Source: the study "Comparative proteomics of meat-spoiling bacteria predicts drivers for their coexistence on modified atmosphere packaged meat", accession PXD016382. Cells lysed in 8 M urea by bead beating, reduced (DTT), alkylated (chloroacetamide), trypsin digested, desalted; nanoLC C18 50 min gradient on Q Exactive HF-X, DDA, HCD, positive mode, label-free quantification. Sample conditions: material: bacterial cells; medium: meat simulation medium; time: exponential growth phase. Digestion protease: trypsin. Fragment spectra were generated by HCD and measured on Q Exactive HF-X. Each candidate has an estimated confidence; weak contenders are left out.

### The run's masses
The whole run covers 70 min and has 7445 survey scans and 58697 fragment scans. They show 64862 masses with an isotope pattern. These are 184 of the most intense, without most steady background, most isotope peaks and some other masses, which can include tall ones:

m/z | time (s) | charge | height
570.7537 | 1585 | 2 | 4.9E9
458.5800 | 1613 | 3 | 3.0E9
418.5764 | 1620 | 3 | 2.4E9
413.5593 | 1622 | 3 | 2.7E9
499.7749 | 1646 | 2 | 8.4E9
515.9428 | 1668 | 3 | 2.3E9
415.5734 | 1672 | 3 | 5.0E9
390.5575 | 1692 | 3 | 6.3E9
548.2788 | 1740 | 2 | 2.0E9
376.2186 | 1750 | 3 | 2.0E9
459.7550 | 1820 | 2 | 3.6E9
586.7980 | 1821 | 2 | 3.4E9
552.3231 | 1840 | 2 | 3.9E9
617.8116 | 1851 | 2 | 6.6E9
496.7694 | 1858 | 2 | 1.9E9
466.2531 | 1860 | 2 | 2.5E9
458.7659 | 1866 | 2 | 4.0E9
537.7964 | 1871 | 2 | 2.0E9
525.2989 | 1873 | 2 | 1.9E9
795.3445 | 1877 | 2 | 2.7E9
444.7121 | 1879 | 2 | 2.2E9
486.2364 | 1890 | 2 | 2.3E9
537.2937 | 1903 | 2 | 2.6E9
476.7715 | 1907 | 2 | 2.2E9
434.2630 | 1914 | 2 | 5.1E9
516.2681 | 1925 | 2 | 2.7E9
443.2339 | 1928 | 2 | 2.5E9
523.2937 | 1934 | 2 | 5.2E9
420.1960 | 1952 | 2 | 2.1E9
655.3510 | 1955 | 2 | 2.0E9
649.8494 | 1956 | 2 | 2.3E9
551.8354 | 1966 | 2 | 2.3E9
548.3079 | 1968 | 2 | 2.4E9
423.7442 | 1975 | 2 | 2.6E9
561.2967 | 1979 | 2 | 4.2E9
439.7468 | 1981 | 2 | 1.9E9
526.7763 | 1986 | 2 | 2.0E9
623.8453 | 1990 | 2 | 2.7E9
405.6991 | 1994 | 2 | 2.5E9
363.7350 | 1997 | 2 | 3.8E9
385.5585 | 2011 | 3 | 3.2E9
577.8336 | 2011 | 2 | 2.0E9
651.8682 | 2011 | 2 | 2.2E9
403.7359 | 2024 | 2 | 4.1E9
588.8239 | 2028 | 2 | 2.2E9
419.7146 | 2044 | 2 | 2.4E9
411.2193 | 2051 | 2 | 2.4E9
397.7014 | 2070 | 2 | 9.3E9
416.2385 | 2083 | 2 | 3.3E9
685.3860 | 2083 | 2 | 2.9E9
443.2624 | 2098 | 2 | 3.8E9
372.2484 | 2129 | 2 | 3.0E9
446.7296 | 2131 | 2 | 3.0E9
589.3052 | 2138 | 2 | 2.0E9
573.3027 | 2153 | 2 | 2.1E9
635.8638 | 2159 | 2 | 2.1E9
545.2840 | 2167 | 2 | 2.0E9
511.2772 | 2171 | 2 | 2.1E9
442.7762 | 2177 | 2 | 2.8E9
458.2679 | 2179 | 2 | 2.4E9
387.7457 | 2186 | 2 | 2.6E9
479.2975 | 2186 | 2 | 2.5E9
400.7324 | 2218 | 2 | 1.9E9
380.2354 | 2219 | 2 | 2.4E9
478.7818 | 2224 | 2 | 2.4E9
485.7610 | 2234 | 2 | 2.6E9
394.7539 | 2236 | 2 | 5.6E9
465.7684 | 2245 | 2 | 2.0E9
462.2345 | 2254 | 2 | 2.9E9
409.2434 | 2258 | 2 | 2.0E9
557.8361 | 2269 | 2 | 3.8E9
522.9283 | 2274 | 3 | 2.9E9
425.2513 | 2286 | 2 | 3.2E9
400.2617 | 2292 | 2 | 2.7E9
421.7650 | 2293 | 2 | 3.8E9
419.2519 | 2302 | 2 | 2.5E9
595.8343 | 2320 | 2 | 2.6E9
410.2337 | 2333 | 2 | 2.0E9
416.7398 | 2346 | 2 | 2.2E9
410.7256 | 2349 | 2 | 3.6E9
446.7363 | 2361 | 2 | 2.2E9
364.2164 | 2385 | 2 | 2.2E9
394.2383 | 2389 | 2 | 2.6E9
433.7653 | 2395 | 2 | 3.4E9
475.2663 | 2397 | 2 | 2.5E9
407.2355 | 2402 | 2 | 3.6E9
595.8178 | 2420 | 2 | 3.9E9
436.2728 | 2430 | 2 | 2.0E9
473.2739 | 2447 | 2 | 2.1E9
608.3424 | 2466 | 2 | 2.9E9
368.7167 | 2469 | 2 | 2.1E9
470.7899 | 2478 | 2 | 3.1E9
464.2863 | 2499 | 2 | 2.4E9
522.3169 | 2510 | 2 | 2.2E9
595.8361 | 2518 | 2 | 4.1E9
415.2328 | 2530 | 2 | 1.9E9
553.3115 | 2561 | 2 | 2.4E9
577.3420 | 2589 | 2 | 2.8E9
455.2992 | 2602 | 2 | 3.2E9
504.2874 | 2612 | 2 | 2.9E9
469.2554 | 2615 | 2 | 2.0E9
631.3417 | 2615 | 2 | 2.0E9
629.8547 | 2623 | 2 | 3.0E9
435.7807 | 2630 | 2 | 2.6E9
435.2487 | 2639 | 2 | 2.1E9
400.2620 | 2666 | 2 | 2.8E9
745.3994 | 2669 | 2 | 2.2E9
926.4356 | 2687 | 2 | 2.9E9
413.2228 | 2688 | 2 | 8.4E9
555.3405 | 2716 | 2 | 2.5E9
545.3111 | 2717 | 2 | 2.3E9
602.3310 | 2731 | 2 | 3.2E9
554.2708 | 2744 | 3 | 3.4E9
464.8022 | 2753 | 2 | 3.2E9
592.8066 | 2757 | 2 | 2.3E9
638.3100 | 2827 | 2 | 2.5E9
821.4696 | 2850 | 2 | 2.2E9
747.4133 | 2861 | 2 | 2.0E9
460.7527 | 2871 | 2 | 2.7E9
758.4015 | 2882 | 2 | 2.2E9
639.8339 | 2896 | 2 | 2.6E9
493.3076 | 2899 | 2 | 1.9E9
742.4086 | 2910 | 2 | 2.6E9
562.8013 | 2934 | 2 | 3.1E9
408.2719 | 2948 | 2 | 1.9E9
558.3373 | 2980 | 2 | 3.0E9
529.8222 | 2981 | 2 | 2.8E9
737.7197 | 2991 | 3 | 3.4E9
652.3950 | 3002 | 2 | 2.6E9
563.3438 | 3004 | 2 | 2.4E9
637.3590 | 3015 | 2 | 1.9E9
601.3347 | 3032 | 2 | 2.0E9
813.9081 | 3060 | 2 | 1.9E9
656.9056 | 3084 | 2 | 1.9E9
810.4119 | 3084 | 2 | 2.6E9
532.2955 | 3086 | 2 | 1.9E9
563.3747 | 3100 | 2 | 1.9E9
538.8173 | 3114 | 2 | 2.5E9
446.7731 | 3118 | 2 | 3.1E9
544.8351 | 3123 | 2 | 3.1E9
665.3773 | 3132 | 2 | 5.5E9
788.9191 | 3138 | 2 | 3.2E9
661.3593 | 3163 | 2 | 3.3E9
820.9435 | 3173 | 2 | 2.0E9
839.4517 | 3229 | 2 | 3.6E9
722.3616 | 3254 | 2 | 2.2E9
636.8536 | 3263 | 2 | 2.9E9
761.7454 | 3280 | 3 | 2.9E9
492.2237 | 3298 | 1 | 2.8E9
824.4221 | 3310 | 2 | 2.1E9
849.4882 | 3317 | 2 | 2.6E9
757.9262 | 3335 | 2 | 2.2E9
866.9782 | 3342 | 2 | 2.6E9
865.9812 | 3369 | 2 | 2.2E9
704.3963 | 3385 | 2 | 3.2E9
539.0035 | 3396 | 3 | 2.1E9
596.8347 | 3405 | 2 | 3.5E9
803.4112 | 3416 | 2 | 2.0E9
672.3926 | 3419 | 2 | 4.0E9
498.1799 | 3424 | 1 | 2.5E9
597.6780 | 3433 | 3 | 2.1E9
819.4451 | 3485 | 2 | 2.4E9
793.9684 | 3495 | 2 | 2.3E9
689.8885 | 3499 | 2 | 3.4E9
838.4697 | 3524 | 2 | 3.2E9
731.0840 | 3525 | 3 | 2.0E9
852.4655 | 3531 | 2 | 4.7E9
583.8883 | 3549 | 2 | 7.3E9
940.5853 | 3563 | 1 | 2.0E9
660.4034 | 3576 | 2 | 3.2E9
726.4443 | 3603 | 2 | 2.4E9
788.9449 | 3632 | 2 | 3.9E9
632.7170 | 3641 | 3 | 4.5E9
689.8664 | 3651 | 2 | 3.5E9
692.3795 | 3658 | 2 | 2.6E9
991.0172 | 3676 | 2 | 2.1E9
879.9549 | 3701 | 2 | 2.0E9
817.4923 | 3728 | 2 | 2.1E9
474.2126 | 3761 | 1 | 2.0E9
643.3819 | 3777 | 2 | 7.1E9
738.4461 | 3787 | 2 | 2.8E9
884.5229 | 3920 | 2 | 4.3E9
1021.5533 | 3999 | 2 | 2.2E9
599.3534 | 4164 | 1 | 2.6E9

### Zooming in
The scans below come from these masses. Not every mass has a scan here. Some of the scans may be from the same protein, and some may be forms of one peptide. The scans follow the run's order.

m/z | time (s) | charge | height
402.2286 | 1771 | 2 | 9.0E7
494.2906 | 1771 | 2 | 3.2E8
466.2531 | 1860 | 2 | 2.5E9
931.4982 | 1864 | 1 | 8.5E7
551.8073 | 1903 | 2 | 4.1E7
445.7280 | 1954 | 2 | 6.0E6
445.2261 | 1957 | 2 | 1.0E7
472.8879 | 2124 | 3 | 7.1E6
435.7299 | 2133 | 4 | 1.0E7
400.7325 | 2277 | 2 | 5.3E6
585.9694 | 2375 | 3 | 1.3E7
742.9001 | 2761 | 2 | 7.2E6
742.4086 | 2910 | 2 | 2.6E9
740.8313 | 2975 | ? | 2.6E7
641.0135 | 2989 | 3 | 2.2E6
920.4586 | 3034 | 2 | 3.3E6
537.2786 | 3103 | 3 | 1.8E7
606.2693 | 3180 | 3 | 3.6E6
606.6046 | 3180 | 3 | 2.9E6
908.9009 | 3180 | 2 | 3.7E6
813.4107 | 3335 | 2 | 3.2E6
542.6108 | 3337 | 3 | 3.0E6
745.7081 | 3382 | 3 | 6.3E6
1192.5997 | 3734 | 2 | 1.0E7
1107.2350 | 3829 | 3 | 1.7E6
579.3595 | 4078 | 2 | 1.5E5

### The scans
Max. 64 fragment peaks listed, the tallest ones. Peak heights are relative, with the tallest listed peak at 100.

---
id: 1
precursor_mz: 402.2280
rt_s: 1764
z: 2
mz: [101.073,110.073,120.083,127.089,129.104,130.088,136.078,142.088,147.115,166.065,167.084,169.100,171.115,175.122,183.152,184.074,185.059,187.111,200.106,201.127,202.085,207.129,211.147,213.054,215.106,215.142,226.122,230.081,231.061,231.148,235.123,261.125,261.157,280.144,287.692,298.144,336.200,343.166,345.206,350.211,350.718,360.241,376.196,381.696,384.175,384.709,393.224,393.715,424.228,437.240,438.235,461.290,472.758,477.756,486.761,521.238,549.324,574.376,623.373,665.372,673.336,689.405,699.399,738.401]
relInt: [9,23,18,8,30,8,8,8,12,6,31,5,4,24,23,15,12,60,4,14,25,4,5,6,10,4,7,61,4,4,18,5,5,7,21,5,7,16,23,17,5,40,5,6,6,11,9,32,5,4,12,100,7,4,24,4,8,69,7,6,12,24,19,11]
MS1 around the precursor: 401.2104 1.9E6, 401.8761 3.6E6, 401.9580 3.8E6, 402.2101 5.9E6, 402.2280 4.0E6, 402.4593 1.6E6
Ions assigned:
175.12	y1
202.09	a2
213.05	b2-NH3
215.14	int. LT
230.08	b2
231.15	y4^2
287.69	y5^2
336.20	y6-H2O^2
343.17	b3
345.21	y6^2
360.24	y3
393.22	parent-H2O^2
393.72	parent-NH3^2
461.29	y4
574.38	y5
689.41	y6
Possible identities: {"NDLTGKR": "95%"}

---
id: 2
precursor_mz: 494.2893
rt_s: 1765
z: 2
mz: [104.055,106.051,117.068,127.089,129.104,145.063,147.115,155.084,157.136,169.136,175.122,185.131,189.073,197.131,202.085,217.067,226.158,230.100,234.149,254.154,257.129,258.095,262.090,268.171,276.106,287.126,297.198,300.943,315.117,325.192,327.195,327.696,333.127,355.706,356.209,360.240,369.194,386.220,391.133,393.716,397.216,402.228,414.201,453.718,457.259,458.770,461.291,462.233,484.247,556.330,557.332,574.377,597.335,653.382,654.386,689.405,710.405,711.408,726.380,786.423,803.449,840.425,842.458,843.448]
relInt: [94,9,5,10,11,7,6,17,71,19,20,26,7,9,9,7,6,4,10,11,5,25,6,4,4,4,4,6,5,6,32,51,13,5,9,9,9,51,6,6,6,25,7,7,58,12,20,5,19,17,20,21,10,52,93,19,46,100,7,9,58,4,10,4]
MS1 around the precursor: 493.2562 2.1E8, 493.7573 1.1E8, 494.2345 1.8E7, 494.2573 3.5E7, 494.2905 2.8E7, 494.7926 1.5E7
Compared with scan 1, the neutral mass is about 184.12 Da heavier. The two peak together, so the shorter may have broken off the longer in the ion source. The peaks in common include that scan's y1, y3, y4, y5 and y6. Moved by the same mass: scan 1's b2 to 414.20 (b4 here).
Ions assigned:
157.14	a2
175.12	y1
185.13	b2
360.24	y3
393.72	y7-NH3^2
402.23	y7^2
414.20	b4
458.77	y8^2
461.29	y4
574.38	y5
689.41	y6
786.42	y7-NH3
803.45	y7
Possible identities: {"ALNDLTGKR": "99%"}
Probably mixed in: M[+15.9949]NELSYSK/2 at m/z 494.23, with y1 147.12, y2 234.15, b2 262.09, b3 391.13, y3 397.22, y4 484.25, y5 597.34, y6 726.38, y7 840.43

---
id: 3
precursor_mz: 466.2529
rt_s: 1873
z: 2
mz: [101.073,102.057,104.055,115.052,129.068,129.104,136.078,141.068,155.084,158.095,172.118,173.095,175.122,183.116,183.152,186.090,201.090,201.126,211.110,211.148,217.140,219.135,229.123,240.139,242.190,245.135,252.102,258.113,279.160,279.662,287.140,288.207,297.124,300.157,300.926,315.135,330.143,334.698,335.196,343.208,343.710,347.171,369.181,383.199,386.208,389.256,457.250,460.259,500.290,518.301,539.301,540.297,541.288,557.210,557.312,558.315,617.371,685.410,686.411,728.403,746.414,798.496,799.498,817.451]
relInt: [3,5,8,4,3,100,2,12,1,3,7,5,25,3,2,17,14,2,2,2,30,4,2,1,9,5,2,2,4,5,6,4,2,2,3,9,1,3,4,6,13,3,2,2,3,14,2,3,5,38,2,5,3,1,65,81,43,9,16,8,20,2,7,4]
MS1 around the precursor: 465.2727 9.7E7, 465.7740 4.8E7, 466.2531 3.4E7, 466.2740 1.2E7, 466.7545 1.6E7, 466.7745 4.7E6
Ions assigned:
102.06	Imm-E
115.05	b2
158.10	a3
175.12	y1
186.09	b3
258.11	int. GAE
287.14	a4
288.21	y2
297.12	b4-H2O
300.16	int. AEV
315.14	b4
389.26	y3
457.25	parent-H2O^2
500.29	y4-H2O
518.30	y4
617.37	y5
728.40	y6-H2O
746.41	y6
817.45	y7
Possible identities: {"GGAEVETLR": "99%"}

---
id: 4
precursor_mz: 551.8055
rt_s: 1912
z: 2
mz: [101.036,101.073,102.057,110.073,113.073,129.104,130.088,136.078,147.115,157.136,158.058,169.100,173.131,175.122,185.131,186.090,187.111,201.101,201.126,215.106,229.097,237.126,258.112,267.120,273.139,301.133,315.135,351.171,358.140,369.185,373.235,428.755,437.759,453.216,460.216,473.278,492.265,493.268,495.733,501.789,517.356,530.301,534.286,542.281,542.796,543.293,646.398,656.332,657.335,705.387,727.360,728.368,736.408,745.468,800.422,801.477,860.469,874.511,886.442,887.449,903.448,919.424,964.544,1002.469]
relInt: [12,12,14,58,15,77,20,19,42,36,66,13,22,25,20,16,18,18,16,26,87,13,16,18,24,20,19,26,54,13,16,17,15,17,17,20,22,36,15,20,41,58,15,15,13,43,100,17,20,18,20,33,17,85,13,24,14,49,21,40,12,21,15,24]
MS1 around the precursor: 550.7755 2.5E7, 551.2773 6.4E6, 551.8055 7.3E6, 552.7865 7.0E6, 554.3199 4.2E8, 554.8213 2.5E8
Ions assigned:
101.04	b1
102.06	Imm-E
129.10	y1-H2O
130.09	y1-NH3
147.12	y1
158.06	b2
201.10	a3
229.10	b3
258.11	int. GAE
358.14	b4
373.24	y6^2
428.76	y7-H2O^2
437.76	y7^2
473.28	y8^2
501.79	y9^2
517.36	y4
542.80	parent-H2O^2
543.29	parent-NH3^2
646.40	y5
745.47	y6
874.51	y7
Possible identities: {"[+43.0058]-GGAEVETLRK": "90%"}

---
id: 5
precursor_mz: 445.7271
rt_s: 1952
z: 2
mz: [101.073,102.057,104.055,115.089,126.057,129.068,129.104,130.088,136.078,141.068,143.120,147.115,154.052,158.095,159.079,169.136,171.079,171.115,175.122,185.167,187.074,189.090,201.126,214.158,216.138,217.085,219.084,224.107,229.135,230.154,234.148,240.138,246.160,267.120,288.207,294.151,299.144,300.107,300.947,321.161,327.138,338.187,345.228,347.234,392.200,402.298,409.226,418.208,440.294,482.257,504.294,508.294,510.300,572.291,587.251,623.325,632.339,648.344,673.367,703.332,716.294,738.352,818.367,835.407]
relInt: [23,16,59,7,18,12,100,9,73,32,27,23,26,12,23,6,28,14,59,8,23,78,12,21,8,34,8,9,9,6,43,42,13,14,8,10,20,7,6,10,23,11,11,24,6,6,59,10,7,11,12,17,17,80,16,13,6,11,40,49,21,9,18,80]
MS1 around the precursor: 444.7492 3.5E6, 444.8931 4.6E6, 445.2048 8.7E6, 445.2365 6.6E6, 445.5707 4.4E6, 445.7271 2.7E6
Ions assigned:
102.06	Imm-E
129.10	y1-H2O
130.09	y1-NH3
136.08	Imm-Y
147.12	y1
189.09	a2
216.14	y2-H2O
217.09	b2
234.15	y2
347.23	y3
510.30	y4
673.37	y5
Possible identities: {"SEYYLSK isolated at M+1": "99%"}

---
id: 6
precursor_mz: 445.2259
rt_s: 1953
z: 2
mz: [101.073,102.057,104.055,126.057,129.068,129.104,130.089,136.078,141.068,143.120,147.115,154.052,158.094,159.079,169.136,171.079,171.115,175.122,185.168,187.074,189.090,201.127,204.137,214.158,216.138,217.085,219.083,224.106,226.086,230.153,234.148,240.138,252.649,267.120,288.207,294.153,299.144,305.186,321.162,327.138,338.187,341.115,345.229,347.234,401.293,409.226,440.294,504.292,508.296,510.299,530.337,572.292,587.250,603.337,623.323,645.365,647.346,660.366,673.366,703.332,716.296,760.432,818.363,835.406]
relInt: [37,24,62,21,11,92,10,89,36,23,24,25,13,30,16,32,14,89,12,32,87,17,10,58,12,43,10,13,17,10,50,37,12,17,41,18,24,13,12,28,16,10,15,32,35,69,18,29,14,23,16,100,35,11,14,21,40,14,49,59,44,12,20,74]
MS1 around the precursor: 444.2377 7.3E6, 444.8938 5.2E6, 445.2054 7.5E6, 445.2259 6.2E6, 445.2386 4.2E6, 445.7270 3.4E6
Ions assigned:
102.06	Imm-E
129.10	y1-H2O
130.09	y1-NH3
136.08	Imm-Y
147.12	y1
189.09	a2
216.14	y2-H2O
217.09	b2
234.15	y2
347.23	y3
510.30	y4
673.37	y5
Possible identities: {"SEYYLSK": "99%"}
Probably mixed in: AGIEKPDDYVAR/3 at m/z 445.24, with b2 129.07, y1 175.12, y3 345.23, y4 508.30, y5 623.32, y7 835.41

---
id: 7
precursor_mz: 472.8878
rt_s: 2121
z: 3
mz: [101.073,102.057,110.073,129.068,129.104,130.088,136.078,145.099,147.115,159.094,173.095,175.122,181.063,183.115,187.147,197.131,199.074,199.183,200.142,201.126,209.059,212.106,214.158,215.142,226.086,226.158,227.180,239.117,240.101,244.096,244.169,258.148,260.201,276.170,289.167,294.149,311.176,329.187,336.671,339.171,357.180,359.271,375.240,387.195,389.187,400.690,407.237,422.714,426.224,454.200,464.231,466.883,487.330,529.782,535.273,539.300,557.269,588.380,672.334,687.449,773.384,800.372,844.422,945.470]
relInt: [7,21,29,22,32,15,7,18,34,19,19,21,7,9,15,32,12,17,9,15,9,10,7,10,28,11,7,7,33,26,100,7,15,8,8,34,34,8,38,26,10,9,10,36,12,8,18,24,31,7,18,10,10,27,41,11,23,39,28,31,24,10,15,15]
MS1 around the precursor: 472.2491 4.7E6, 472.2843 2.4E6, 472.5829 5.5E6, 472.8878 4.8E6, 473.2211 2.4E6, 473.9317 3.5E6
Ions assigned:
101.07	a1
110.07	Imm-H
159.09	Imm-W
175.12	y1
214.16	a2
289.17	y2
339.17	b3-NH3
400.69	y6^2
426.22	y3
466.88	parent-H2O^3
557.27	y4
800.37	y6
Possible identities: {"QLNC[+57.0215]TGWMHNR": "99%"}
Probably mixed in: ENIITATHC[+57.0215]VTR/3 at m/z 472.25, with b2 244.10, y2 276.17, b3 357.18, y3 375.24, y4 535.27, y5 672.33, y6 773.38, y7 844.42, y8 945.47

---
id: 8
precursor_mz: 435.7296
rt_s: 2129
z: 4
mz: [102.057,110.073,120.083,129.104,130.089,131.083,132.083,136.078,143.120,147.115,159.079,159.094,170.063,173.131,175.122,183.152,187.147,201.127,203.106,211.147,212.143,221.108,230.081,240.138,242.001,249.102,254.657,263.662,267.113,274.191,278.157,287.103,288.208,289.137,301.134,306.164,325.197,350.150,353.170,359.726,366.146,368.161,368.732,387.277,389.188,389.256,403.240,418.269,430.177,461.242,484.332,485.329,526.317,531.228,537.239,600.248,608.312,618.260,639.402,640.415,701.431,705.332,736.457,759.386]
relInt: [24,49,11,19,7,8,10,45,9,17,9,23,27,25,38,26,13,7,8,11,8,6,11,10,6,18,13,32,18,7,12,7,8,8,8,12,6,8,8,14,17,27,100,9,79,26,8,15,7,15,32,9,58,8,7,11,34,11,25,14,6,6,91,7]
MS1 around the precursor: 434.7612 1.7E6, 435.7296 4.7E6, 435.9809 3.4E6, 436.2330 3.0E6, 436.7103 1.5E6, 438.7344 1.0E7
Ions assigned:
102.06	Imm-E
110.07	Imm-H
131.08	int. GT-CO
136.08	Imm-Y
159.08	int. GT
173.13	int. TV-CO
175.12	y1
183.15	int. PL-CO
201.13	int. TV
203.11	a2
211.15	int. PL
249.10	int. EH-H2O
254.66	y4-H2O^2
263.66	y4^2
267.11	int. EH
288.21	y2
301.13	int. HY
350.15	b3-H2O
359.73	y6-H2O^2
368.16	b3
368.73	y6^2
389.26	y3
418.27	y7^2
430.18	int. EHY
526.32	y4
531.23	b4
600.25	b5-H2O
618.26	b5
639.40	y5
736.46	y6
Possible identities: {"TEHYSEGTVPLHTLR": "99%"}

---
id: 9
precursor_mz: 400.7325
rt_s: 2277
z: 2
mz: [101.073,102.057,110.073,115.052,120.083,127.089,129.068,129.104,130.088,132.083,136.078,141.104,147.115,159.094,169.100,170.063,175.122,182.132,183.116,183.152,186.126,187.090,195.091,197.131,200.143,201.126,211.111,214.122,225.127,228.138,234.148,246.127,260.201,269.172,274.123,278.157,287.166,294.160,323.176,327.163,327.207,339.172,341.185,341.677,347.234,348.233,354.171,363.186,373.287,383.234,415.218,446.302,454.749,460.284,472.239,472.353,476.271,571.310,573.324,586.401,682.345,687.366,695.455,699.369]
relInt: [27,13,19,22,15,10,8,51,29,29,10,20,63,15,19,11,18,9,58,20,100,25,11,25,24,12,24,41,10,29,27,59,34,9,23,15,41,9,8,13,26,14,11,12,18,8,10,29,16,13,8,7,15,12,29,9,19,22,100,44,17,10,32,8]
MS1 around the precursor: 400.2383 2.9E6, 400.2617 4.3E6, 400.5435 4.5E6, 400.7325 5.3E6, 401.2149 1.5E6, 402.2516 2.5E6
Ions assigned:
175.12	y1
200.14	a2
211.11	b2-NH3
228.14	b2
287.17	y5^2
363.19	y3
476.27	y4
573.32	y5
687.37	y6
Possible identities: {"INPIGMR": "95%"}
Probably mixed in: SWQVQVGHMK/3 at m/z 400.54, with y1 147.12, b2 274.12, y2 278.16, y3 415.22, y4 472.24, y5 571.31, y6 699.37

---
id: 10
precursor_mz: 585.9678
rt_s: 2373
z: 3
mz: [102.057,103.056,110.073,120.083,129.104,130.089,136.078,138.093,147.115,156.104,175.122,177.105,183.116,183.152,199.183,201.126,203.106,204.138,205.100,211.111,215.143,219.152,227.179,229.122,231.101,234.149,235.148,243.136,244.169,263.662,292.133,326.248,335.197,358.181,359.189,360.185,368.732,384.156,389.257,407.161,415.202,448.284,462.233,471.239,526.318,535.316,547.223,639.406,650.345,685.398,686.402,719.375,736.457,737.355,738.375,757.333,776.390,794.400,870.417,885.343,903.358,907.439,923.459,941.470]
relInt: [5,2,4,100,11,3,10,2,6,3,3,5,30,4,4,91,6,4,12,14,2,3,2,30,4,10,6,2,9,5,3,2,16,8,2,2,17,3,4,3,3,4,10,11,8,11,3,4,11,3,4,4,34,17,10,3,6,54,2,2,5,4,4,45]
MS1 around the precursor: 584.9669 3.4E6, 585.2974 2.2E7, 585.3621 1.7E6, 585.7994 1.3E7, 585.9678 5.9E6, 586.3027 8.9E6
Relative to scan 8, this peptide measures about 15.99 Da heavier. Shared peaks include scan 8's y1, y3, y4, y4^2, y5, y6 and y6^2. Shifted by that mass: that scan's b3 to 384.16, b4 to 547.22.
Ions assigned:
102.06	Imm-E
110.07	Imm-H
136.08	Imm-Y
175.12	y1
203.11	a2
231.10	b2
263.66	y4^2
368.73	y6^2
384.16	b3
389.26	y3
526.32	y4
547.22	b4
639.41	y5
736.46	y6
903.36	b8-H2O
Possible identities: {"TEH[+15.9949]YSEGTVPLHTLR": "90%"}

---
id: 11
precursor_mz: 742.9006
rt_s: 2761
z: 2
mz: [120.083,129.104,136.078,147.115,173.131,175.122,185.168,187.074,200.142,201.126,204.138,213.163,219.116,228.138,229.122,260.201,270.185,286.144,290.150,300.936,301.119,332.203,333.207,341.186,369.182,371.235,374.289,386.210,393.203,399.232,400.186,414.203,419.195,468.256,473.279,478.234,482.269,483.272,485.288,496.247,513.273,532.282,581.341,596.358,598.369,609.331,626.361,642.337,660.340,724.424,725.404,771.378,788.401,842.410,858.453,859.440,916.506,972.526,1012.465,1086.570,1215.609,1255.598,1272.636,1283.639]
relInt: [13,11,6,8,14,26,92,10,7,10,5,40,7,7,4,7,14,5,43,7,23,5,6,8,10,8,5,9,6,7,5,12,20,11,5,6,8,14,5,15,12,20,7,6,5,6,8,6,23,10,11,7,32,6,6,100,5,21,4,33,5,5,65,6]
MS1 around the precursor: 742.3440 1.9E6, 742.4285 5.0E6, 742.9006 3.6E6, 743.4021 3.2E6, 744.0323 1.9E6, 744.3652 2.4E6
Ions assigned:
175.12	y1
185.17	a2
187.07	int. GE
200.14	int. NI-CO
213.16	b2
228.14	int. NI
270.19	b3
286.14	int. VGE
290.15	y2
301.12	int. GEN
371.24	a4
399.23	b4
400.19	int. VGEN
414.20	int. GENI
419.20	y3
496.25	b5-NH3
513.27	b5
532.28	y4
609.33	b6-NH3
626.36	b6
660.34	y5
771.38	y6-NH3
788.40	y6
842.41	y7-NH3
859.44	y7
972.53	y8
1086.57	y9
1215.61	y10
1272.64	y11
Possible identities: {"LVGENIAQQLEN[+0.9840]R": "99%"}

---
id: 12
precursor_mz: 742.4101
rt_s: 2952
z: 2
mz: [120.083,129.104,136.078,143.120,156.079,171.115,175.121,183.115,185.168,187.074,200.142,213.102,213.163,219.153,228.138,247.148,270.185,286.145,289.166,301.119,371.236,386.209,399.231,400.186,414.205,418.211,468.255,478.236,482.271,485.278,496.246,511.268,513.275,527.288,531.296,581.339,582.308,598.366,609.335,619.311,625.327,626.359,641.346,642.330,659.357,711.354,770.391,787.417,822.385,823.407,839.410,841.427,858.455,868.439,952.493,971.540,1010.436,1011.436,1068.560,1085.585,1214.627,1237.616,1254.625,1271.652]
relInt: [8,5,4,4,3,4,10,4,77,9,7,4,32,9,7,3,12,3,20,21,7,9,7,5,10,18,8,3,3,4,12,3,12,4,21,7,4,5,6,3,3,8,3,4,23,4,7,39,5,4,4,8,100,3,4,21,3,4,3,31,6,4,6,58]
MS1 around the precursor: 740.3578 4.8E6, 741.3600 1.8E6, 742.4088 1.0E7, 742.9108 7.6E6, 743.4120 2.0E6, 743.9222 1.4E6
Against scan 11, this peptide measures about 0.98 Da lighter. Shared peaks include scan 11's b2, b3, b4, b5, b6 and y1. Shifted by that mass: that scan's y2 to 289.17, y3 to 418.21, y4 to 531.30, y5 to 659.36, y6 to 787.42.
Ions assigned:
175.12	y1
185.17	a2
187.07	int. GE
200.14	int. NI-CO
213.16	b2
228.14	int. NI
270.19	b3
286.15	int. VGE
289.17	y2
301.12	int. GEN
371.24	a4
399.23	b4
400.19	int. VGEN
414.21	int. GENI
418.21	y3
485.28	a5
496.25	b5-NH3
513.28	b5
531.30	y4
598.37	a6
609.34	b6-NH3
626.36	b6
641.35	y5-H2O
642.33	y5-NH3
659.36	y5
770.39	y6-NH3
787.42	y6
841.43	y7-NH3
858.46	y7
971.54	y8
1068.56	y9-NH3
1085.59	y9
1214.63	y10
1254.63	y11-NH3
1271.65	y11
Possible identities: {"LVGENIAQQLENR": "99%"}

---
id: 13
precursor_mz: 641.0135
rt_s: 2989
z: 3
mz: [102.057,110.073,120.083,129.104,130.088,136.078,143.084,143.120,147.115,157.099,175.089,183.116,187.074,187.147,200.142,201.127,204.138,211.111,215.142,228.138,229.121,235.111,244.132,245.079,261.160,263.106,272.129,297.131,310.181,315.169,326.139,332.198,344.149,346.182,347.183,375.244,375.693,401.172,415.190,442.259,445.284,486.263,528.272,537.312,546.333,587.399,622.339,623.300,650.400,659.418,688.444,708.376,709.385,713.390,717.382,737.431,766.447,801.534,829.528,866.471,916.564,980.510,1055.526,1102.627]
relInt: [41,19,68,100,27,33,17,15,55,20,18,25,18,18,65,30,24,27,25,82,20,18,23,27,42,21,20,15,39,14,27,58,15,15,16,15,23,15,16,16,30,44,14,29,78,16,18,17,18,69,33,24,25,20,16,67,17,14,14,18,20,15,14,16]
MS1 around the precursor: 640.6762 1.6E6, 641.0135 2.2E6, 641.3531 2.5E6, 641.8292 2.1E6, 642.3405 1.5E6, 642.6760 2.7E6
Ions assigned:
102.06	Imm-E
129.10	y1-H2O
130.09	y1-NH3
136.08	Imm-Y
147.12	y1
200.14	a2
211.11	b2-NH3
228.14	b2
310.18	y2
315.17	int. SIN
486.26	int. LKDE
528.27	b9^2
537.31	y4
650.40	y5
713.39	b6
737.43	y6
866.47	y7
980.51	y8
Possible identities: {"INLKDELN[+0.9840]NESINLYK": "70%", "INLKDELNNESINLYK isolated at M+1": "20%", "INLKDELNN[+0.9840]ESINLYK": "5%"}

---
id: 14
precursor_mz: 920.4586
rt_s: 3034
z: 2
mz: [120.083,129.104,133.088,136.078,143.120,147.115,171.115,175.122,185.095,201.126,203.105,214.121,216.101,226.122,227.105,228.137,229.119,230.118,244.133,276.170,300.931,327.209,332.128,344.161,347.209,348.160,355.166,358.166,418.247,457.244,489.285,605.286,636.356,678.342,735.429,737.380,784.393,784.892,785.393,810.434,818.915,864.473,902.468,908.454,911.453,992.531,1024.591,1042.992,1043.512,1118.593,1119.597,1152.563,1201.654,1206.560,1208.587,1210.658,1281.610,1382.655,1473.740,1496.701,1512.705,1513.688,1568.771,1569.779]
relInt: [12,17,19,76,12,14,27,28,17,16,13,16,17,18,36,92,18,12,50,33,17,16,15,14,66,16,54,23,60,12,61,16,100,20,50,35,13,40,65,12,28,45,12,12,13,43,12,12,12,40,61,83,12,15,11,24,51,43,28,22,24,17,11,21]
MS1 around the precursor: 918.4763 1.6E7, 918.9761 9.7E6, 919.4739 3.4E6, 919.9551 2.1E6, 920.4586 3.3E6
Ions assigned:
129.10	y1-H2O
136.08	Imm-Y
147.12	y1
185.10	b2-H2O
203.11	b2
244.13	y2-H2O
348.16	b3-H2O
678.34	y6
908.45	y8
1118.59	y10
1119.60	y10+i
1473.74	y13
Possible identities: {"TTYPEQ[+0.9840]PIMVTIDSDK isolated at M+1": "80%", "none of these": "20%"}

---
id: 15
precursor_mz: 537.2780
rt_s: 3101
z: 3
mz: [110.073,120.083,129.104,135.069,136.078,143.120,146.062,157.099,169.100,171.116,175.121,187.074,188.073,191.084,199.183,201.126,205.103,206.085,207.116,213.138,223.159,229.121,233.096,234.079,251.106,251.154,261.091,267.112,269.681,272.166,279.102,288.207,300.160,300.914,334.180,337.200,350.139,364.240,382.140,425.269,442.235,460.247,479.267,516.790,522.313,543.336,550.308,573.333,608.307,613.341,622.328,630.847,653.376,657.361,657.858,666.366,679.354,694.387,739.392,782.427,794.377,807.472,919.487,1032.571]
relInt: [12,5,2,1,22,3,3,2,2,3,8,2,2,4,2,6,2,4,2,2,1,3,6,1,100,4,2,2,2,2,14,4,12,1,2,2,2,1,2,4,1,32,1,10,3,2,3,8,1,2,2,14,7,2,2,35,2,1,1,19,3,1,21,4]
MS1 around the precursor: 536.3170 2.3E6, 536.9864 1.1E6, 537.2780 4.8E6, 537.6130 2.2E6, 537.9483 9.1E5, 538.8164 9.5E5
Ions assigned:
110.07	Imm-H
136.08	Imm-Y
175.12	y1
187.07	int. AD
201.13	int. DL-CO
213.14	y3^2
223.16	int. LH-CO
229.12	int. DL
251.11	a2
251.15	int. LH
261.09	b2-H2O
267.11	int. HE
269.68	y4^2
279.10	b2
288.21	y2
300.16	int. ADL
350.14	b3
364.24	int. LLH
382.14	int. HED
425.27	y3
460.25	y7^2
479.27	int. DLLH
516.79	y8^2
573.33	y9^2
622.33	y10-NH3^2
630.85	y10^2
653.38	y5
657.36	y11-H2O^2
657.86	y11-NH3^2
666.37	y11^2
739.39	y12-NH3^2
782.43	y6
919.49	y7
1032.57	y8
Possible identities: {"DYADLLHEDLHIR": "99%"}

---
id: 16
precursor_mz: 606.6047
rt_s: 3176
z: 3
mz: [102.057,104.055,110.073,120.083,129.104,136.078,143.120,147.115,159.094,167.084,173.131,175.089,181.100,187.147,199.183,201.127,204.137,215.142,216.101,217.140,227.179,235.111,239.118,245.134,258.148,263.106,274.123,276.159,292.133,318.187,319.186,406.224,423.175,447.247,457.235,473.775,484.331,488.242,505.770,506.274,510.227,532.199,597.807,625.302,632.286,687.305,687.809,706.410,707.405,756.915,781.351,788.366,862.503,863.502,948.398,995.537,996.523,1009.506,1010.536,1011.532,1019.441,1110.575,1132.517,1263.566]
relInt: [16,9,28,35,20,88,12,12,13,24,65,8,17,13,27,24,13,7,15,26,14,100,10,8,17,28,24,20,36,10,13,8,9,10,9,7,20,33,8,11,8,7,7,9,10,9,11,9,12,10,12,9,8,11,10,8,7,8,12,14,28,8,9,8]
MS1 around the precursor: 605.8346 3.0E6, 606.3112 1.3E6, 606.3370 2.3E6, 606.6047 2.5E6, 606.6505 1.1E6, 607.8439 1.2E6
Ions assigned:
102.06	Imm-E
104.06	Imm-M
110.07	Imm-H
120.08	Imm-F
129.10	y1-H2O
136.08	Imm-Y
147.12	y1
217.14	int. MI-CO
235.11	a2
245.13	int. MI
258.15	y2-H2O
263.11	b2
276.16	y2
292.13	int. YQ
423.18	int. YQM
488.24	y4
510.23	y8^2
625.30	y5
632.29	y10^2
687.31	y11-H2O^2
687.81	y11-NH3^2
788.37	y6
948.40	y7
1019.44	y8
1132.52	y9
1263.57	y10
Possible identities: {"DFYQMIAC[+57.0215]YHPDEK isolated at M+1": "99%"}

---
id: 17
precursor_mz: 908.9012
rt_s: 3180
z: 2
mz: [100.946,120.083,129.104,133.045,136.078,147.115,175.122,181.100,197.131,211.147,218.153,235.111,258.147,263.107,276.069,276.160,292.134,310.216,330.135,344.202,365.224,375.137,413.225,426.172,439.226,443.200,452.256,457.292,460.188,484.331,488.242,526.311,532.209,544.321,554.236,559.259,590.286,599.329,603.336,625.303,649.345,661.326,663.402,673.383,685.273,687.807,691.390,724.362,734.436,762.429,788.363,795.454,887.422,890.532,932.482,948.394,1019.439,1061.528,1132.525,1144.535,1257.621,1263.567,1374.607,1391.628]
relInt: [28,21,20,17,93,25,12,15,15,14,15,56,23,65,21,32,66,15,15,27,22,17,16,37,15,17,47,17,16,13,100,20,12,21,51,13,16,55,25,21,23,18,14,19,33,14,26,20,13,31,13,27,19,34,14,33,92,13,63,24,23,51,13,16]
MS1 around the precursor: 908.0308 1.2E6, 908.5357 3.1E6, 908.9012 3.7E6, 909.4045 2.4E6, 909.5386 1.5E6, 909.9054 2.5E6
Ions assigned:
120.08	Imm-F
129.10	y1-H2O
133.05	Imm-C(cam)
136.08	Imm-Y
147.12	y1
235.11	a2
258.15	y2-H2O
263.11	b2
276.16	y2
292.13	int. YQ
426.17	b3
488.24	y4
532.21	int. AC[+57.0215]YH
554.24	b4
625.30	y5
685.27	b5
687.81	y11-NH3^2
788.36	y6
948.39	y7
1019.44	y8
1132.53	y9
1263.57	y10
1374.61	y11-NH3
1391.63	y11
Possible identities: {"DFYQMIAC[+57.0215]YHPDEK": "99%"}
Probably mixed in: LAC[+57.0215]DVLEQYGIDYEK/2 at m/z 908.44, with y3 439.23, b5 559.26, y6 724.36, y7 887.42, y9 1144.54, y10 1257.62

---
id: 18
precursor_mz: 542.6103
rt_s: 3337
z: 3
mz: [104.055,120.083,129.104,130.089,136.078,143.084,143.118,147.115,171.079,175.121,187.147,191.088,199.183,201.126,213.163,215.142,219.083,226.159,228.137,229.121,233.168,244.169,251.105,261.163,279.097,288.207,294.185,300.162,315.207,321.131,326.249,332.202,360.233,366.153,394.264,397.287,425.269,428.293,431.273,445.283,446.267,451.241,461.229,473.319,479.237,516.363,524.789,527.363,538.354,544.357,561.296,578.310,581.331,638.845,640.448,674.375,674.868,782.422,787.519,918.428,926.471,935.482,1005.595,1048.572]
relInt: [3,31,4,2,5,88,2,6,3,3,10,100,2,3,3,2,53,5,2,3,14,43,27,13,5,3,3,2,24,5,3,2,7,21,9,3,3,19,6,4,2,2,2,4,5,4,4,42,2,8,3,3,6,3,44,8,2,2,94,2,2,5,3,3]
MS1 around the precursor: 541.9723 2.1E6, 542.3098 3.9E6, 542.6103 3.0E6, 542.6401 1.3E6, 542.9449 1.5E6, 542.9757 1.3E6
Ions assigned:
136.08	Imm-Y
175.12	y1
251.11	a2
288.21	y2
425.27	y3
524.79	y8^2
538.35	y4
581.33	y9^2
638.85	y10^2
782.42	y6
935.48	y7
1048.57	y8
Possible identities: {"DYADLLH[+15.9949]EDLHIR": "40%", "none of these": "60%"}

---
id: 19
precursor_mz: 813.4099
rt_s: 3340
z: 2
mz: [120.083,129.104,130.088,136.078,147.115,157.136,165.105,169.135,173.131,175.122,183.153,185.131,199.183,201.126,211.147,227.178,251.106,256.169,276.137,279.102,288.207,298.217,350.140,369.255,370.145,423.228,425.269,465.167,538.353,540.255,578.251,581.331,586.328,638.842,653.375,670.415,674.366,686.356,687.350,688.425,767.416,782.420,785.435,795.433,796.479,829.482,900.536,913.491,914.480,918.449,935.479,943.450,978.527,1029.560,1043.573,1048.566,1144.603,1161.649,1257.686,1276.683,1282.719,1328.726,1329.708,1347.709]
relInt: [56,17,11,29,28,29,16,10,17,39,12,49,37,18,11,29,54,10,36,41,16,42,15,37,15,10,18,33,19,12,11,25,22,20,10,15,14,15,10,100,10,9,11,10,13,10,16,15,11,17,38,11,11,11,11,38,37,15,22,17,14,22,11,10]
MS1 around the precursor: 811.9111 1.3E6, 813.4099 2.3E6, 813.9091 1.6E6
Compared with scan 15, the neutral mass is about 15.99 Da heavier. The peaks in common include that scan's b2, b3, y1, y2, y3, y5 and y6. Shifted by that mass, divided by the ion's charge: scan 15's y7 to 935.48, y8 to 1048.57, y9^2 to 581.33, y10^2 to 638.84, y11^2 to 674.37.
Ions assigned:
136.08	Imm-Y
175.12	y1
251.11	a2
279.10	b2
288.21	y2
350.14	b3
425.27	y3
465.17	b4
538.35	y4
578.25	b5
581.33	y9^2
638.84	y10^2
653.38	y5
674.37	y11^2
782.42	y6
918.45	y7-NH3
935.48	y7
1048.57	y8
1161.65	y9
1276.68	y10
1329.71	y11-H2O
1347.71	y11
Possible identities: {"DYADLLH[+15.9949]EDLHIR": "90%"}

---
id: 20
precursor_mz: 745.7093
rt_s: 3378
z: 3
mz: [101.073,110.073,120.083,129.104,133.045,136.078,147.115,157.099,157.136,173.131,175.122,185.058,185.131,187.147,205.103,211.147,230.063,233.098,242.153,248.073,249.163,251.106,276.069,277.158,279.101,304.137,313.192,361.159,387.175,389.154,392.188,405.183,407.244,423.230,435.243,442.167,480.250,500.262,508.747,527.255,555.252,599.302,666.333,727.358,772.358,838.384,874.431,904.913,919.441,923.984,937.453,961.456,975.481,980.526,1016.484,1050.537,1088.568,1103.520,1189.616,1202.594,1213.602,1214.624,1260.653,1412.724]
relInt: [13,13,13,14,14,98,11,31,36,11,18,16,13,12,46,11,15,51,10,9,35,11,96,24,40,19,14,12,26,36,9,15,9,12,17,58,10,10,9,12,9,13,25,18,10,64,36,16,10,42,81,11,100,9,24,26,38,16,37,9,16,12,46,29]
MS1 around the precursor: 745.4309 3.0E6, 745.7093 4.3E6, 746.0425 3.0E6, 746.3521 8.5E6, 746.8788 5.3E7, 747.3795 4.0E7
Ions assigned:
110.07	Imm-H
120.08	Imm-F
129.10	y1-H2O
133.05	a1
136.08	Imm-Y
147.12	y1
248.07	a2
276.07	b2
361.16	a3
389.15	b3
423.23	y3
435.24	int. PVTH
508.75	y8^2
772.36	y6
923.98	y16^2
980.53	y17^2
1016.48	y8
1103.52	y9
1202.59	y10
1412.72	y12
Possible identities: {"C[+57.0215]DLPVTHPLVSPFYADFEK": "99%"}

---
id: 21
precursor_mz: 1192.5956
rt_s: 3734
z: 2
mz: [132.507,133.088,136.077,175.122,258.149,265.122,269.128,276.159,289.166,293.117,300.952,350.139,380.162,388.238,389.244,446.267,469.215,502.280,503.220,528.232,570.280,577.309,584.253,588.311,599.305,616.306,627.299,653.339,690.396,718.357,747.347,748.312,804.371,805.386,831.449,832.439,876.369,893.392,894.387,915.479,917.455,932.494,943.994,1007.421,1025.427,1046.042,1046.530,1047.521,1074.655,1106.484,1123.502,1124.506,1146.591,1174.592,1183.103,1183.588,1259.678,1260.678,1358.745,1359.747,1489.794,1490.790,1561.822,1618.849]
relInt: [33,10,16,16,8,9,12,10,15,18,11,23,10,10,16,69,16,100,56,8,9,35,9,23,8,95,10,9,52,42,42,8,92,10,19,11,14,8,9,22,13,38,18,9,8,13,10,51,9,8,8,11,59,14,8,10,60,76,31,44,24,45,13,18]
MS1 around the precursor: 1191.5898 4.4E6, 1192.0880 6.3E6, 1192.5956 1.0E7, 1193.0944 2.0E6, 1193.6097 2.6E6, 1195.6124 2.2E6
Ions assigned: no ion series assigned
Possible identities: none found

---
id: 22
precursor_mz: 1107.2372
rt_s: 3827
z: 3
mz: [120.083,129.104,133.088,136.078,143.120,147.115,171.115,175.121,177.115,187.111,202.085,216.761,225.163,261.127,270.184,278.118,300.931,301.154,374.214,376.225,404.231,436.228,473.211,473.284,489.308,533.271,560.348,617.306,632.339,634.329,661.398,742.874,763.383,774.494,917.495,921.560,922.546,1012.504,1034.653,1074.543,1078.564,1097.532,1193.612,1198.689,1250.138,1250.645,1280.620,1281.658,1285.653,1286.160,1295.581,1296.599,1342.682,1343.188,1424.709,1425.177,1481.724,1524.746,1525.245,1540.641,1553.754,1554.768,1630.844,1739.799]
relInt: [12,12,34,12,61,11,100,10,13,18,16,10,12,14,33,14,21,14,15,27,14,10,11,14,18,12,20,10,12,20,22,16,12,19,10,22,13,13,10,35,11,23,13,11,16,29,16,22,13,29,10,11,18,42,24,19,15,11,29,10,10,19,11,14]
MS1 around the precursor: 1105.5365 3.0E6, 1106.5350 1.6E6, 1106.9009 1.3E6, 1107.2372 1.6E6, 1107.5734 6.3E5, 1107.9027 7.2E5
Ions assigned:
120.08	Imm-F
129.10	y1-H2O
136.08	Imm-Y
143.12	a2
147.12	y1
171.12	b2
270.18	b3
301.15	int. VSN
376.23	y3
489.31	y4
560.35	y5
617.31	b6-NH3
634.33	b6
661.40	y6
921.56	y8
1250.14	y21^2
1250.65	y21^2+i
1285.65	y22^2
1286.16	y22^2+i
1342.68	y23^2
1343.19	y23^2+i
1524.75	y26^2
1525.25	y26^2+i
Possible identities: {"AVVSNYNANNDYLLHDYTSELFLTALTQK isolated at M+2": "50%", "AVVSNYNANN[+0.9840]DYLLHDYTSELFLTALTQK isolated at M+1": "25%", "AVVSNYN[+0.9840]ANNDYLLHDYTSELFLTALTQK isolated at M+1": "10%", "none of these": "15%"}

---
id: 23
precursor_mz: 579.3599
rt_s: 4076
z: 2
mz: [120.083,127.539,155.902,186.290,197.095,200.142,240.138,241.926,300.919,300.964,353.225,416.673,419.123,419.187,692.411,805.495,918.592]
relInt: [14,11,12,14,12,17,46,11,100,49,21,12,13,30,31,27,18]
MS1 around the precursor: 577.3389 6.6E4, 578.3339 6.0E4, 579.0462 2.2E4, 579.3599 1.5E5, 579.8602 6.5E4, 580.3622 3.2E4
Ions assigned:
120.08	Imm-F
240.14	b3
353.23	b4
692.41	y5
805.50	y6
918.59	y7
Possible identities: {"AAPLLIERFK": "45%", "none of these": "55%"}

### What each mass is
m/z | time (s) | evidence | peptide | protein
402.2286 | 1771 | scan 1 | NDLTGKR | rpsC
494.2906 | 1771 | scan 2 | ALNDLTGKR | rpsC
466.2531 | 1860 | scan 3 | GGAEVETLR | rpsC
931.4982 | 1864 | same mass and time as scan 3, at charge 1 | GGAEVETLR | rpsC
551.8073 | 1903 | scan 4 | [+43.0058]-GGAEVETLRK | rpsC
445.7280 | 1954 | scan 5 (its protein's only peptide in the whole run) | SEYYLSK isolated at M+1 | Putative septum formation initiator DivIC (A0A1D2M0B4) (rests on one peptide)
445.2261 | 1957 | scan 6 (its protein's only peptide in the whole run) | SEYYLSK | Putative septum formation initiator DivIC (A0A1D2M0B4) (rests on one peptide)
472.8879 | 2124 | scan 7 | QLNC[+57.0215]TGWMHNR | Deoxyribodipyrimidine photo-lyase (A0A1D2L5Q7)
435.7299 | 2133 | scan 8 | TEHYSEGTVPLHTLR | rpsC
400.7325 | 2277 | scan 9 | INPIGMR | rpsC
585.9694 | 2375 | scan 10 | TEH[+15.9949]YSEGTVPLHTLR | rpsC
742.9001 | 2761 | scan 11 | LVGENIAQQLEN[+0.9840]R | rpsC
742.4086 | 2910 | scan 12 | LVGENIAQQLENR | rpsC
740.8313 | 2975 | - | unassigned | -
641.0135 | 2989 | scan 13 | INLKDELN[+0.9840]NESINLYK (modification uncertain) | histidine kinase (A0A2X0QCL4)
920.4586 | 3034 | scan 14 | TTYPEQ[+0.9840]PIMVTIDSDK isolated at M+1 (uncertain) | histidine kinase (A0A2X0QCL4), if the peptide is right
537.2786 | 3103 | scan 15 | DYADLLHEDLHIR | rpsC
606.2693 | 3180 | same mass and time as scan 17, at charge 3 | DFYQMIAC[+57.0215]YHPDEK | Deoxyribodipyrimidine photo-lyase (A0A1D2L5Q7)
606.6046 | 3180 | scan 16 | DFYQMIAC[+57.0215]YHPDEK isolated at M+1 | Deoxyribodipyrimidine photo-lyase (A0A1D2L5Q7)
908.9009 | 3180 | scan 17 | DFYQMIAC[+57.0215]YHPDEK | Deoxyribodipyrimidine photo-lyase (A0A1D2L5Q7)
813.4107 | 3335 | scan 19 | DYADLLH[+15.9949]EDLHIR | rpsC
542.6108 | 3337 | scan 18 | DYADLLH[+15.9949]EDLHIR (only a guess) | rpsC, if the peptide is right
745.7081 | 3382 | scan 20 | C[+57.0215]DLPVTHPLVSPFYADFEK | Putative Esterase/lipase (A0A2X0QE42)
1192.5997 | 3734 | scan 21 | unassigned | -
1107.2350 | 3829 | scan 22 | AVVSNYNANNDYLLHDYTSELFLTALTQK isolated at M+2 (uncertain) | histidine kinase (A0A2X0QCL4)
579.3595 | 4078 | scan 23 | AAPLLIERFK (only a guess) | histidine kinase (A0A2X0QCL4), if the peptide is right

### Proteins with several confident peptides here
- Scans 1, 2, 3, 4, 8, 9, 10, 11, 12, 15 and 19: 8 peptides of Small ribosomal subunit protein uS3 (rpsC, A0A1D2KUI7). These scans cover residues 5-11, 27-39, 79-97, 114-126 and 164-178 of its 220 residues. Scan 18 may belong here too.
- Scans 7, 16 and 17: 2 peptides of Deoxyribodipyrimidine photo-lyase (CNY62_02955, A0A1D2L5Q7). These scans cover residues 275-288 and 327-337 of its 460 residues.
- Scans 13 and 22: 2 peptides of histidine kinase (BTBSAS_10265, A0A2X0QCL4). These scans cover residues 44-72 and 232-247 of its 727 residues. Scans 14 and 23 may belong here too.